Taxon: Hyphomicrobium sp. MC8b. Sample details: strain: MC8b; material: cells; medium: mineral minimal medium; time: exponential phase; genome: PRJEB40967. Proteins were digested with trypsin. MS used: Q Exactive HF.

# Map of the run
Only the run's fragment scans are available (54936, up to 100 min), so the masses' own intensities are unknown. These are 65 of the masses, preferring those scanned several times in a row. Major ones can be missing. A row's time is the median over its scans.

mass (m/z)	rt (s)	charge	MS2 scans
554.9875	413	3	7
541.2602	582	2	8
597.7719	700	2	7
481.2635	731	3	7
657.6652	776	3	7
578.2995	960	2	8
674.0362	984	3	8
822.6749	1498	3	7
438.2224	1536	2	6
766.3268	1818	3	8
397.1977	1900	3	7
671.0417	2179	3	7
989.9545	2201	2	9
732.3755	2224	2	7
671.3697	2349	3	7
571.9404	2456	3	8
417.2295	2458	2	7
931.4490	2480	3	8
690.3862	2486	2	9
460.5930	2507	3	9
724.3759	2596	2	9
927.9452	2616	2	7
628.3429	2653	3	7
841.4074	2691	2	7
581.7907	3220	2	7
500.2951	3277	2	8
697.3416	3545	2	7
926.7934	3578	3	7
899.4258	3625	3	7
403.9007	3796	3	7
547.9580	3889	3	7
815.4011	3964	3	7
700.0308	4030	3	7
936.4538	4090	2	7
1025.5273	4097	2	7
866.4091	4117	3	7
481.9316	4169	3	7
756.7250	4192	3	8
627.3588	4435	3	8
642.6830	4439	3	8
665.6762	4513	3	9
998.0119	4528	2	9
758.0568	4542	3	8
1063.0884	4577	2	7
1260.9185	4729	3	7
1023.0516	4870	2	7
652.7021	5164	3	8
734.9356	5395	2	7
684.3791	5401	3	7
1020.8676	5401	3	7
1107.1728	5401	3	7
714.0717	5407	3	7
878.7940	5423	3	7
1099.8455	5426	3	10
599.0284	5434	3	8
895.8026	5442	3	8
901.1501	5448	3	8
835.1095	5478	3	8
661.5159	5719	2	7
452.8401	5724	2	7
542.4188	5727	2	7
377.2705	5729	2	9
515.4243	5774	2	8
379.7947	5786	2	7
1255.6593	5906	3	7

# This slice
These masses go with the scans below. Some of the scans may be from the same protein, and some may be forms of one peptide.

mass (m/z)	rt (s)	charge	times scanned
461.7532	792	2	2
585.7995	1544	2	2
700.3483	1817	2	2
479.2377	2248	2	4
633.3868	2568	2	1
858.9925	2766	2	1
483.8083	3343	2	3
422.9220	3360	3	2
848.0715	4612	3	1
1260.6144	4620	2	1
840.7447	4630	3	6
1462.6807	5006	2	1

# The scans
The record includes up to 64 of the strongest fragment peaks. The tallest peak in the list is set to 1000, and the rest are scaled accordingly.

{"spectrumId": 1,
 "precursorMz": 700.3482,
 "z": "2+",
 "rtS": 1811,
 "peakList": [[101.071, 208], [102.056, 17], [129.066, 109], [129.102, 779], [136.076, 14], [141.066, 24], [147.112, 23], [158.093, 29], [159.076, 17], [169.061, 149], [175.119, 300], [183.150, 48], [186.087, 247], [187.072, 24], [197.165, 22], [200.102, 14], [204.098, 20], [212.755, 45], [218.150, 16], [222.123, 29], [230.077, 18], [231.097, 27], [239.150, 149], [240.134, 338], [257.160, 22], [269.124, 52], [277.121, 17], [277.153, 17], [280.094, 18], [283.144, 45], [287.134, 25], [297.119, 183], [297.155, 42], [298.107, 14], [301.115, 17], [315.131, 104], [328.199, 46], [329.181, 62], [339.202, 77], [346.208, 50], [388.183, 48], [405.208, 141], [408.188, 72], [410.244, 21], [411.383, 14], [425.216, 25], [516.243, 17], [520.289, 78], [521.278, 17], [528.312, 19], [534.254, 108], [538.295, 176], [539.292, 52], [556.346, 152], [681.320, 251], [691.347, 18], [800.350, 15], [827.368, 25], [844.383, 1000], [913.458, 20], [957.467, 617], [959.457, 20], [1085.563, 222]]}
Labelled peaks:
844.38: y6
957.47: y7
175.12: y1
681.32: y5
186.09: internal-GQ
1085.56: y8
101.07: imm(Q)
297.12: b3-H2O
538.30: b5-H2O
169.06: b2-H2O
405.21: y3
534.25: y4
315.13: b3
388.18: y3-NH3
158.09: y1-NH3
231.10: internal-ET
287.13: a3
425.22: b4-H2O
187.07: b2
257.16: internal-QK
691.35: p-H2O²⁺
516.24: y4-H2O
159.08: a2
277.15: internal-IY
277.12: internal-FE
102.06: a1
298.11: b3-NH3
136.08: imm(Y)
Top hit: EGQKIYFETER [very strong, 99%]
Protein: Cold-shock DNA-binding protein family (SAMN04488557_2673, A0A1I7NPY7, Hyphomicrobium facile)

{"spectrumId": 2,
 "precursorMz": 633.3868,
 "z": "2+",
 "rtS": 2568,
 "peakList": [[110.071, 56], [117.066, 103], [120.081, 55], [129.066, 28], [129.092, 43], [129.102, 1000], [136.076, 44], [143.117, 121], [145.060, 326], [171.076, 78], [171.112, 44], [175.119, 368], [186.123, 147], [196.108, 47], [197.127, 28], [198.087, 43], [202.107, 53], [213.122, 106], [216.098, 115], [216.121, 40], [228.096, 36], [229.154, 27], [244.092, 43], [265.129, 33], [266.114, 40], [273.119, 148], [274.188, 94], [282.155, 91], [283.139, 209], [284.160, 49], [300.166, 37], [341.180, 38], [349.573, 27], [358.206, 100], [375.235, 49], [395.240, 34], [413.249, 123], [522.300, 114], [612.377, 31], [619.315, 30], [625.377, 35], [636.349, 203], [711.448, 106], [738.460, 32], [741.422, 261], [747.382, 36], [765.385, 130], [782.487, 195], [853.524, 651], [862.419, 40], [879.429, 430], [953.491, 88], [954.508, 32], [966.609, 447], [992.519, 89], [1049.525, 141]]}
Labelled peaks:
853.52: y8
966.61: y9
283.14: b3-NH3
782.49: y7
413.25: b4
711.45: y6
282.16: b3-H2O
300.17: b3
395.24: b4-H2O
612.38: y5
229.15: y2
Top hit: NGKIAAVNLRPL [very strong, 99%]
Protein: Cold-shock DNA-binding protein family (SAMN04488557_2673, A0A1I7NPY7, Hyphomicrobium facile)
Likely co-fragmented peptide: SGAGINENFTVR [z=2] - b2 145.06, y1 175.12, b3 216.10, b4 273.12, y2 274.19, y3 375.24, y4 522.30, y5 636.35, y6 765.39, y7 879.43, y8 992.52

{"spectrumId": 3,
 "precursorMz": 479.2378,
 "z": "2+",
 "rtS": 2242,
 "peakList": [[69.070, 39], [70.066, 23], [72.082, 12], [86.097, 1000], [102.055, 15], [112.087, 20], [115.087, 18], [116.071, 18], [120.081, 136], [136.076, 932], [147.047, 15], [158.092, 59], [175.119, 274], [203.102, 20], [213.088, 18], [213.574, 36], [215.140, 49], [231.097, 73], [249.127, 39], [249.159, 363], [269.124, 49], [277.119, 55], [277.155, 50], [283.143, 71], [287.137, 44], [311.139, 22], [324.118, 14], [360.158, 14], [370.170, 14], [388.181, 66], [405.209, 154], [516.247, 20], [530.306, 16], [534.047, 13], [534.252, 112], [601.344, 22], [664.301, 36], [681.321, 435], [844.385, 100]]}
Relative to scan 1, this peptide measures about 442.22 Da lighter. Shared peaks include that scan's y1, y3, y4, y5 and y6.
Labelled peaks:
86.10: imm(L/I)
136.08: imm(Y)
681.32: y5
249.16: a2
175.12: y1
405.21: y3
120.08: imm(F)
534.25: y4
844.39: y6
231.10: internal-ET
283.14: internal-YF-CO
388.18: y3-NH3
158.09: y1-NH3
277.12: internal-FE
277.16: b2
287.14: y2-NH3
311.14: internal-YF
112.09: imm(R-NH3)
516.25: y4-H2O
203.10: internal-ET-CO
213.09: internal-ET-H2O
102.06: imm(E)
Top hit: IYFETER [very strong, 99%]
Protein: Cold-shock DNA-binding protein family (SAMN04488557_2673, A0A1I7NPY7, Hyphomicrobium facile)

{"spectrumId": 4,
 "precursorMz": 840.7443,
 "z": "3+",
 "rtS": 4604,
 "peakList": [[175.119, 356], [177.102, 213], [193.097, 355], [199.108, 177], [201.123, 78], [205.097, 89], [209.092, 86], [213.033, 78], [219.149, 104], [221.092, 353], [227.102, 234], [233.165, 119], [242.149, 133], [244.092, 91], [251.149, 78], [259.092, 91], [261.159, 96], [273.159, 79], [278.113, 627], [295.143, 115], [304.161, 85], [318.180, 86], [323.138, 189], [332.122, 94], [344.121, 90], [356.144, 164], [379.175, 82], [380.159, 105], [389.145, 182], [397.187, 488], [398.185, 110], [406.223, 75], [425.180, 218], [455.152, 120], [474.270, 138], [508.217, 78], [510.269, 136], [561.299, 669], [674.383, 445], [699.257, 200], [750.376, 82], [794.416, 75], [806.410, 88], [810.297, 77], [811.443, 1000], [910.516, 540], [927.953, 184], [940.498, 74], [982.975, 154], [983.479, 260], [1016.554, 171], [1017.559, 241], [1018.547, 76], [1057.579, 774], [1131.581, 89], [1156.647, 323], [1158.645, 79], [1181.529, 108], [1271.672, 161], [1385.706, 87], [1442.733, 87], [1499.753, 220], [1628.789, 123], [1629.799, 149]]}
Labelled peaks:
811.44: y7
1057.58: y9
561.30: y5
278.11: b3
910.52: y8
397.19: a4
674.38: y6
175.12: y1
193.10: a2
221.09: b2
1156.65: y10
983.48: y18-H2O²⁺ isotope
227.10: internal-PE
1499.75: y14
425.18: b4
177.10: internal-GF-CO
927.95: y17²⁺
199.11: internal-PE-CO
356.14: internal-PEE
1271.67: y11
982.98: y18-H2O²⁺
1629.80: y15 isotope
474.27: y4
242.15: internal-IQ
1628.79: y15
233.17: internal-FI-CO
261.16: internal-FI
244.09: internal-EGG
259.09: internal-EE
344.12: internal-GGND
205.10: internal-GF
1442.73: y13
1385.71: y12
209.09: internal-PE-H2O
318.18: internal-GFI
304.16: y2
251.15: internal-HI
201.12: internal-IS
794.42: y7-NH3
406.22: y7²⁺
Top hit: GYGFIQPEEGGNDVFVHISAVER [very strong, 99%]
Protein: Cold-shock DNA-binding protein family (SAMN04488557_2673, A0A1I7NPY7, Hyphomicrobium facile)

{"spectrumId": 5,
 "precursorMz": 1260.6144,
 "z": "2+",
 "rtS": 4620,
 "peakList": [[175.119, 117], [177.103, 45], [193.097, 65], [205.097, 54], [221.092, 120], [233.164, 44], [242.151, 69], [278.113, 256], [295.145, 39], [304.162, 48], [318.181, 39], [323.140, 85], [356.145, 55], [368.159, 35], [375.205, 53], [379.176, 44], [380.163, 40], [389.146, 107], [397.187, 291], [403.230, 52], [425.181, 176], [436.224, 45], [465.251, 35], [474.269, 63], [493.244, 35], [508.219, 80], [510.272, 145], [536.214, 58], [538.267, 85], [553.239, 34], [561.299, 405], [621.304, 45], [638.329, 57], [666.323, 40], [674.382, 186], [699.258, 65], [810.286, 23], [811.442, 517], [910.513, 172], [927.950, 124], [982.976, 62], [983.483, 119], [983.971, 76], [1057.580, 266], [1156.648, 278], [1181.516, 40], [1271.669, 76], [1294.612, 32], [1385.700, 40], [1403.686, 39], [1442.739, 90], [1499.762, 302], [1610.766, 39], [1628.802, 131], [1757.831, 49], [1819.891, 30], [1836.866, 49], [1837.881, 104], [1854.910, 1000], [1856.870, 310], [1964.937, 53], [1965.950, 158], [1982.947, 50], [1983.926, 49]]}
Same neutral mass as scan 4, in a different charge state and at about the same time. Shared peaks include that scan's y8, y9, y10, y11, y13, y14, y15 and y17²⁺.
Labelled peaks:
1854.91: y17
811.44: y7
561.30: y5
1499.76: y14
397.19: a4
1156.65: y10
1057.58: y9
278.11: b3
674.38: y6
425.18: b4
910.51: y8
510.27: a5
1628.80: y15
927.95: y17²⁺
221.09: b2
983.48: y18-H2O²⁺ isotope
175.12: y1
1837.88: y17-NH3
1442.74: y13
538.27: b5
1271.67: y11
242.15: internal-IQ
193.10: a2
474.27: y4
982.98: y18-H2O²⁺
638.33: a6
356.15: internal-PEE
205.10: internal-GF
1964.94: y18-H2O
403.23: y3
1982.95: y18
1757.83: y16
304.16: y2
177.10: internal-GF-CO
666.32: b6
318.18: internal-GFI
368.16: internal-YGF
Top hit: GYGFIQPEEGGNDVFVHISAVER [very strong, 99%]
Protein: Cold-shock DNA-binding protein family (SAMN04488557_2673, A0A1I7NPY7, Hyphomicrobium facile)

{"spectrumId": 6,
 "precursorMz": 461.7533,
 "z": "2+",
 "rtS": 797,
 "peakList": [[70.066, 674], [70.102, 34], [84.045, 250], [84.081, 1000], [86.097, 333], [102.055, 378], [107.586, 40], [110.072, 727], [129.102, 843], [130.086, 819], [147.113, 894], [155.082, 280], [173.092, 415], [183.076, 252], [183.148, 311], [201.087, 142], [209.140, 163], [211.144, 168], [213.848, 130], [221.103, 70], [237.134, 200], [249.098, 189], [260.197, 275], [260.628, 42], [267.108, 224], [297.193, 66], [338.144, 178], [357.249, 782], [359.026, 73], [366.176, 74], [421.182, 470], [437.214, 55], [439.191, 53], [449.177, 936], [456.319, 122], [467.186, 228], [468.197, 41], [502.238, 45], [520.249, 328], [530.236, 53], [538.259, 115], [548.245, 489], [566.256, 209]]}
Labelled peaks:
84.08: imm(K-NH3)
449.18: b4-H2O
147.11: y1
129.10: y1-H2O
130.09: y1-NH3
357.25: y3
110.07: imm(H)
70.07: imm(P)
548.25: b5-H2O
173.09: a2
102.06: a1
86.10: imm(L/I)
183.15: internal-PL-CO
260.20: y2
183.08: b2-H2O
84.05: imm(E-H2O)
467.19: b4
267.11: internal-EH
566.26: b5
237.13: internal-HV
249.10: internal-EH-H2O
338.14: internal-AEH
211.14: internal-PL
209.14: internal-HV-CO
201.09: b2
456.32: y4
538.26: a5
366.18: internal-EHV
297.19: y5²⁺
437.21: internal-AEHV
439.19: a4
Top hit: EAEHVPLK [very strong, 99%]
Protein: Uncharacterized protein (HYPDE_35703, N0B954, Hyphomicrobium denitrificans)

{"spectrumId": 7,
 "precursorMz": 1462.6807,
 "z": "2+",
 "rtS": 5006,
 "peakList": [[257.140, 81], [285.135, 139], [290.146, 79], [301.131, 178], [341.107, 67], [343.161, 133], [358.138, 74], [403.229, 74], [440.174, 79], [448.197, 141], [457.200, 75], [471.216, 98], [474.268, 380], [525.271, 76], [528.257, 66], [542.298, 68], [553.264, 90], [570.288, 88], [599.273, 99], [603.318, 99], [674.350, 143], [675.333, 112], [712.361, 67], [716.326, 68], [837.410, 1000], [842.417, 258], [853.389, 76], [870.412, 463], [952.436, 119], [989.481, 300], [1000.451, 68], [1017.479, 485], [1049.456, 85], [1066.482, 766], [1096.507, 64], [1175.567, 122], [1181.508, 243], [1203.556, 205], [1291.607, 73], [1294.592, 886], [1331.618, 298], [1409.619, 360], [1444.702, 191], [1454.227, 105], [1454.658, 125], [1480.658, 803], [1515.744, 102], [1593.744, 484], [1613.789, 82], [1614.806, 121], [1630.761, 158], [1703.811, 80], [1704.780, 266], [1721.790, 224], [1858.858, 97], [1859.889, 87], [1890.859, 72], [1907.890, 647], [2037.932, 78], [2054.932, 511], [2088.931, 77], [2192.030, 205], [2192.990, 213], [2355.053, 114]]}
Labelled peaks: no assignments
Top hit: not identified

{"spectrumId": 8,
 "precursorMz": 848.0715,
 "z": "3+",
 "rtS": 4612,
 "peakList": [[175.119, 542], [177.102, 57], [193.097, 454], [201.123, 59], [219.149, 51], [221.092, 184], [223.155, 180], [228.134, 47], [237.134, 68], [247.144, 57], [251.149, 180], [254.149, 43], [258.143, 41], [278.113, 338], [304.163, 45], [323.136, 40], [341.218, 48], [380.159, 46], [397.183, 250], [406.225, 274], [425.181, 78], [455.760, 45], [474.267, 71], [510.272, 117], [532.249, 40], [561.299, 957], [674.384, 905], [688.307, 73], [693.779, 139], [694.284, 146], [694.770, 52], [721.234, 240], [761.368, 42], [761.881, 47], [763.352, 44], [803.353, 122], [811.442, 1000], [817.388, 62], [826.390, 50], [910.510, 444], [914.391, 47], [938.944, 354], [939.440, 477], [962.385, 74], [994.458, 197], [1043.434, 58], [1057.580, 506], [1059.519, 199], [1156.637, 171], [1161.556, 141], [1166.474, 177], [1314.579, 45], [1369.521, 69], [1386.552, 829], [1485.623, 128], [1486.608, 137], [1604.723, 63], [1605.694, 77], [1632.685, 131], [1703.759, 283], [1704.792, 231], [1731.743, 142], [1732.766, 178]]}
Relative to scan 5, the neutral mass is about 21.98 Da heavier. The peaks in common include that scan's y2, y4, y5, y6, y7, y8, y9 and y10. Moved by the same mass, divided by the ion's charge: that scan's y17²⁺ to 938.94.
Labelled peaks:
811.44: y7
561.30: y5
674.38: y6
1386.55: b13
175.12: y1
1057.58: y9
939.44: y17²⁺ isotope
193.10: a2
910.51: y8
938.94: y17²⁺
278.11: b3
1703.76: a16
406.23: y7²⁺
1059.52: y19²⁺
994.46: y18-NH3²⁺
221.09: b2
223.16: internal-HI-CO
251.15: internal-HI
1156.64: y10
1731.74: b16
1161.56: y21²⁺
1632.69: b15
1485.62: b14
425.18: b4
474.27: y4
1369.52: b13-NH3
237.13: internal-VH
201.12: internal-IS
1043.43: b9
247.14: internal-VF
219.15: internal-VF-CO
914.39: b8
304.16: y2
455.76: y8²⁺
258.14: internal-SAV
Top hit: GYGFIQPEEGGNDVFVHISAVER plus a sodium ion in place of a proton (+21.982 Da), site not determined [strong, 90%]
Protein: Cold-shock DNA-binding protein family (SAMN04488557_2673, A0A1I7NPY7, Hyphomicrobium facile)

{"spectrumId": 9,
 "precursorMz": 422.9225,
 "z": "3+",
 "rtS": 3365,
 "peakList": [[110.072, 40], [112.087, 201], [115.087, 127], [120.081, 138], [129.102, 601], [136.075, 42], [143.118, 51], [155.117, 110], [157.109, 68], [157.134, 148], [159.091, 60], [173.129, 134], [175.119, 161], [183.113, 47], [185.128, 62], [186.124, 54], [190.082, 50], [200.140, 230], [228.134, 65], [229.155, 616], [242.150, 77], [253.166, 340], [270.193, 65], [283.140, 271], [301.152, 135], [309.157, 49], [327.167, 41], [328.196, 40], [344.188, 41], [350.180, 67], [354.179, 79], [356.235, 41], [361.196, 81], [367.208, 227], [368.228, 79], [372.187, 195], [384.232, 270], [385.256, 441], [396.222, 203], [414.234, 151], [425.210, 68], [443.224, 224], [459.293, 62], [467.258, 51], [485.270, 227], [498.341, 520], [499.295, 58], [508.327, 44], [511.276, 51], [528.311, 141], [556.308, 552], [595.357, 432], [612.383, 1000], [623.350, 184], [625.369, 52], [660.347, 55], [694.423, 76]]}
Compared with scan 2, this peptide measures about 0.99 Da heavier. The peaks in common include that scan's y2 and y5. Moved by the same mass: that scan's b3 to 301.15, b4 to 414.23.
Labelled peaks:
612.38: y5
229.16: y2
556.31: b6
498.34: y4
385.26: y3
595.36: y5-NH3
283.14: b3-H2O
200.14: internal-NL-CO
485.27: b5
396.22: b4-H2O
112.09: imm(R-NH3)
414.23: b4
157.13: internal-IA-CO
528.31: a6
301.15: b3
368.23: y3-NH3
242.15: internal-AAV
694.42: y6-NH3
270.19: internal-LR
228.13: internal-NL
185.13: internal-IA
186.12: internal-GK
467.26: b5-H2O
356.24: y6²⁺
328.20: b7²⁺
Top hit: N(deam)GKIAAVNLRPL [very strong, 99%]
Protein: Cold-shock DNA-binding protein family (SAMN04488557_2673, A0A1I7NPY7, Hyphomicrobium facile)

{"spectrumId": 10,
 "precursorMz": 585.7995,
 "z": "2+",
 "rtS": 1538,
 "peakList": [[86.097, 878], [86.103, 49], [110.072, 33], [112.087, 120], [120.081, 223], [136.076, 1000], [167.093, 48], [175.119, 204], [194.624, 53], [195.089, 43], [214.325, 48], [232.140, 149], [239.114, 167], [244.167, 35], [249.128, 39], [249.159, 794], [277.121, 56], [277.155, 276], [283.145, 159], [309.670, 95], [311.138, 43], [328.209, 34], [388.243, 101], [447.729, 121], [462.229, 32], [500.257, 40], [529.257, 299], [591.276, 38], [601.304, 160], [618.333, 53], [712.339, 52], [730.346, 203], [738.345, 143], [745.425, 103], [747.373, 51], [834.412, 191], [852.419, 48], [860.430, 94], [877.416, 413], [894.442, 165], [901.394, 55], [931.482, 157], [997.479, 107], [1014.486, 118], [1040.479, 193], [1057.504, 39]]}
Against scan 3, the neutral mass is about 213.12 Da heavier. The peaks in common include scan 3's b2 and y1. Moved by the same mass: scan 3's y3 to 618.33 (y5 here), y4 to 747.37 (y6 here), y5 to 894.44 (y7 here), y6 to 1057.50 (y8 here).
Labelled peaks:
136.08: imm(Y)
86.10: imm(L/I)
249.16: a2
877.42: y7-NH3
529.26: y8²⁺
277.16: b2
120.08: imm(F)
175.12: y1
730.35: y6-NH3
1040.48: y8-NH3
894.44: y7
601.30: y5-NH3
283.15: internal-YF-CO
232.14: y2
447.73: y7²⁺
112.09: imm(R-NH3)
388.24: y3
309.67: y5²⁺
618.33: y5
747.37: y6
311.14: internal-YF
500.26: y4-NH3
1057.50: y8
Top hit: IYFETERGR [very strong, 99%]
Protein: Cold-shock DNA-binding protein family (SAMN04488557_2673, A0A1I7NPY7, Hyphomicrobium facile)

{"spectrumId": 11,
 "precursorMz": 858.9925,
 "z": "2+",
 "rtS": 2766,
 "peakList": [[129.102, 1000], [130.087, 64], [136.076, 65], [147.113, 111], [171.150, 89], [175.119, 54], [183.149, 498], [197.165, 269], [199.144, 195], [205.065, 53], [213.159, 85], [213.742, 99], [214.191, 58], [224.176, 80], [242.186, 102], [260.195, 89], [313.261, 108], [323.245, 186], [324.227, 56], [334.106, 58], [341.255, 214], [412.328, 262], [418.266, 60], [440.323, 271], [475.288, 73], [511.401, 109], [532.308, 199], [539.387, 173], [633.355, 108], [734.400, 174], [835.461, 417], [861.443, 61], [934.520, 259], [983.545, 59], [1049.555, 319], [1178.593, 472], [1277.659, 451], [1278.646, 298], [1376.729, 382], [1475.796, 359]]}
Labelled peaks:
129.10: y1-H2O
1178.59: y12
1277.66: y13
835.46: y9
1376.73: y14
1049.56: y11
440.32: b4
412.33: a4
934.52: y10
341.26: b3
532.31: y6
199.14: internal-VV
323.25: b3-H2O
734.40: y8
539.39: b5
147.11: y1
633.36: y7
313.26: a3
242.19: y2-H2O
260.20: y2
171.15: internal-VV-CO
213.16: internal-VI
475.29: y5
130.09: y1-NH3
418.27: y4
324.23: b3-NH3
Top hit: KVIVVEDVTTTGGSALK [strong, 95%]

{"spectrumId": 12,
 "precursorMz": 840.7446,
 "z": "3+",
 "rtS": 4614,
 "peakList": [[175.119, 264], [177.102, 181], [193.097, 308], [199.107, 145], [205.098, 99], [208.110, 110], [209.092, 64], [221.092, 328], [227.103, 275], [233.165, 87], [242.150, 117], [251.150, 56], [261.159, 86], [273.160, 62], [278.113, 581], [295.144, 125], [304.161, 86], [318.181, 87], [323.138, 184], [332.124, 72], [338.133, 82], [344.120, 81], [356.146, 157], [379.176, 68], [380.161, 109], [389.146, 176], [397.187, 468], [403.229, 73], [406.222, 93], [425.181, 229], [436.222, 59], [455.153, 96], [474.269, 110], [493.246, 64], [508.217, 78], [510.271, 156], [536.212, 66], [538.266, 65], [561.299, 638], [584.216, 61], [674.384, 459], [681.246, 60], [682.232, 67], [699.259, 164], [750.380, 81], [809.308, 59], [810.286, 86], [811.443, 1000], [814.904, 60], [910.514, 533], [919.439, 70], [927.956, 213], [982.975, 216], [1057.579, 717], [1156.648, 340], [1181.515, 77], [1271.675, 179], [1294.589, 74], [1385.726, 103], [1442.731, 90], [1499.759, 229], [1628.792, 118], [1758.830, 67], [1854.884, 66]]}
The same precursor as scan 4 and at about the same time. Recurring here: scan 4's y9, y10, y11, y12, y13, y14, y15 and y17²⁺.
Labelled peaks:
811.44: y7
1057.58: y9
561.30: y5
278.11: b3
910.51: y8
397.19: a4
674.38: y6
1156.65: y10
221.09: b2
193.10: a2
227.10: internal-PE
175.12: y1
425.18: b4
1499.76: y14
982.98: y18-H2O²⁺
927.96: y17²⁺
177.10: internal-GF-CO
1271.68: y11
356.15: internal-PEE
510.27: a5
199.11: internal-PE-CO
1628.79: y15
242.15: internal-IQ
474.27: y4
1385.73: y12
205.10: internal-GF
406.22: y7²⁺
1442.73: y13
318.18: internal-GFI
233.17: internal-FI-CO
304.16: y2
261.16: internal-FI
338.13: internal-PEE-H2O
344.12: internal-GGND
750.38: y14²⁺
403.23: y3
919.44: y17-NH3²⁺
1854.88: y17
538.27: b5
209.09: internal-PE-H2O
814.90: y15²⁺
251.15: internal-HI
Top hit: GYGFIQPEEGGNDVFVHISAVER [very strong, 99%]
Protein: Cold-shock DNA-binding protein family (SAMN04488557_2673, A0A1I7NPY7, Hyphomicrobium facile)

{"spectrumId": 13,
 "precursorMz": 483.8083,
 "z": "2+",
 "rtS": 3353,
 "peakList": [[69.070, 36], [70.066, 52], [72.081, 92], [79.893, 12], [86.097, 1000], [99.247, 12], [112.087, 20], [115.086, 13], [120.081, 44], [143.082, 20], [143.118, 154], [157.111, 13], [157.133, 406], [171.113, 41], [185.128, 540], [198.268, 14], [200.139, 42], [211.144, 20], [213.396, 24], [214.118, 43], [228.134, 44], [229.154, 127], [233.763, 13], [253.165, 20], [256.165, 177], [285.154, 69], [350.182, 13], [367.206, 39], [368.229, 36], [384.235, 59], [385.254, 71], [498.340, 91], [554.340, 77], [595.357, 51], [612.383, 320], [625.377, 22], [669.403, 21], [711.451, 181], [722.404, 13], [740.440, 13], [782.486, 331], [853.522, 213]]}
Against scan 2, the neutral mass is about 299.16 Da lighter. Recurring here: that scan's y2, y5, y6, y7 and y8.
Labelled peaks:
86.10: imm(L/I)
185.13: b2
157.13: a2
782.49: y7
612.38: y5
853.52: y8
711.45: y6
256.17: b3
143.12: internal-AV-CO
229.15: y2
72.08: imm(V)
498.34: y4
385.25: y3
285.15: internal-AVN
384.24: internal-NLR
70.07: imm(P)
595.36: y5-NH3
228.13: internal-NL
214.12: internal-VN
200.14: internal-NL-CO
171.11: internal-AV
368.23: y3-NH3
112.09: imm(R-NH3)
143.08: internal-AA
211.14: y2-H2O
115.09: internal-AA-CO
Top hit: IAAVNLRPL [very strong, 99%]
Protein: Cold-shock DNA-binding protein family (SAMN04488557_2673, A0A1I7NPY7, Hyphomicrobium facile)

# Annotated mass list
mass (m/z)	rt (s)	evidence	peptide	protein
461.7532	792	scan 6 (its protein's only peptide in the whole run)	EAEHVPLK	Uncharacterized protein (N0B954) (rests on one peptide)
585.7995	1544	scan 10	IYFETERGR	Cold-shock DNA-binding protein family (A0A1I7NPY7)
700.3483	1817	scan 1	EGQKIYFETER	Cold-shock DNA-binding protein family (A0A1I7NPY7)
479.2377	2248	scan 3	IYFETER	Cold-shock DNA-binding protein family (A0A1I7NPY7)
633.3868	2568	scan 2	NGKIAAVNLRPL	Cold-shock DNA-binding protein family (A0A1I7NPY7)
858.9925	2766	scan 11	KVIVVEDVTTTGGSALK	-
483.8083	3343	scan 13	IAAVNLRPL	Cold-shock DNA-binding protein family (A0A1I7NPY7)
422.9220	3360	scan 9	N(deam)GKIAAVNLRPL	Cold-shock DNA-binding protein family (A0A1I7NPY7)
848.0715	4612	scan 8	GYGFIQPEEGGNDVFVHISAVER with a sodium ion in place of a proton (+21.982 Da) (unlocalised)	Cold-shock DNA-binding protein family (A0A1I7NPY7)
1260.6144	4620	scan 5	GYGFIQPEEGGNDVFVHISAVER	Cold-shock DNA-binding protein family (A0A1I7NPY7)
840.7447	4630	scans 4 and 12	GYGFIQPEEGGNDVFVHISAVER	Cold-shock DNA-binding protein family (A0A1I7NPY7)
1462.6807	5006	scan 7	unlabelled	-

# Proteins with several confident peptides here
- Scans 1, 2, 3, 4, 5, 8, 9, 10, 12 and 13: 6 peptides of Cold-shock DNA-binding protein family (SAMN04488557_2673, A0A1I7NPY7, Hyphomicrobium facile). These scans cover residues 14-36 and 44-68 of its 68 residues.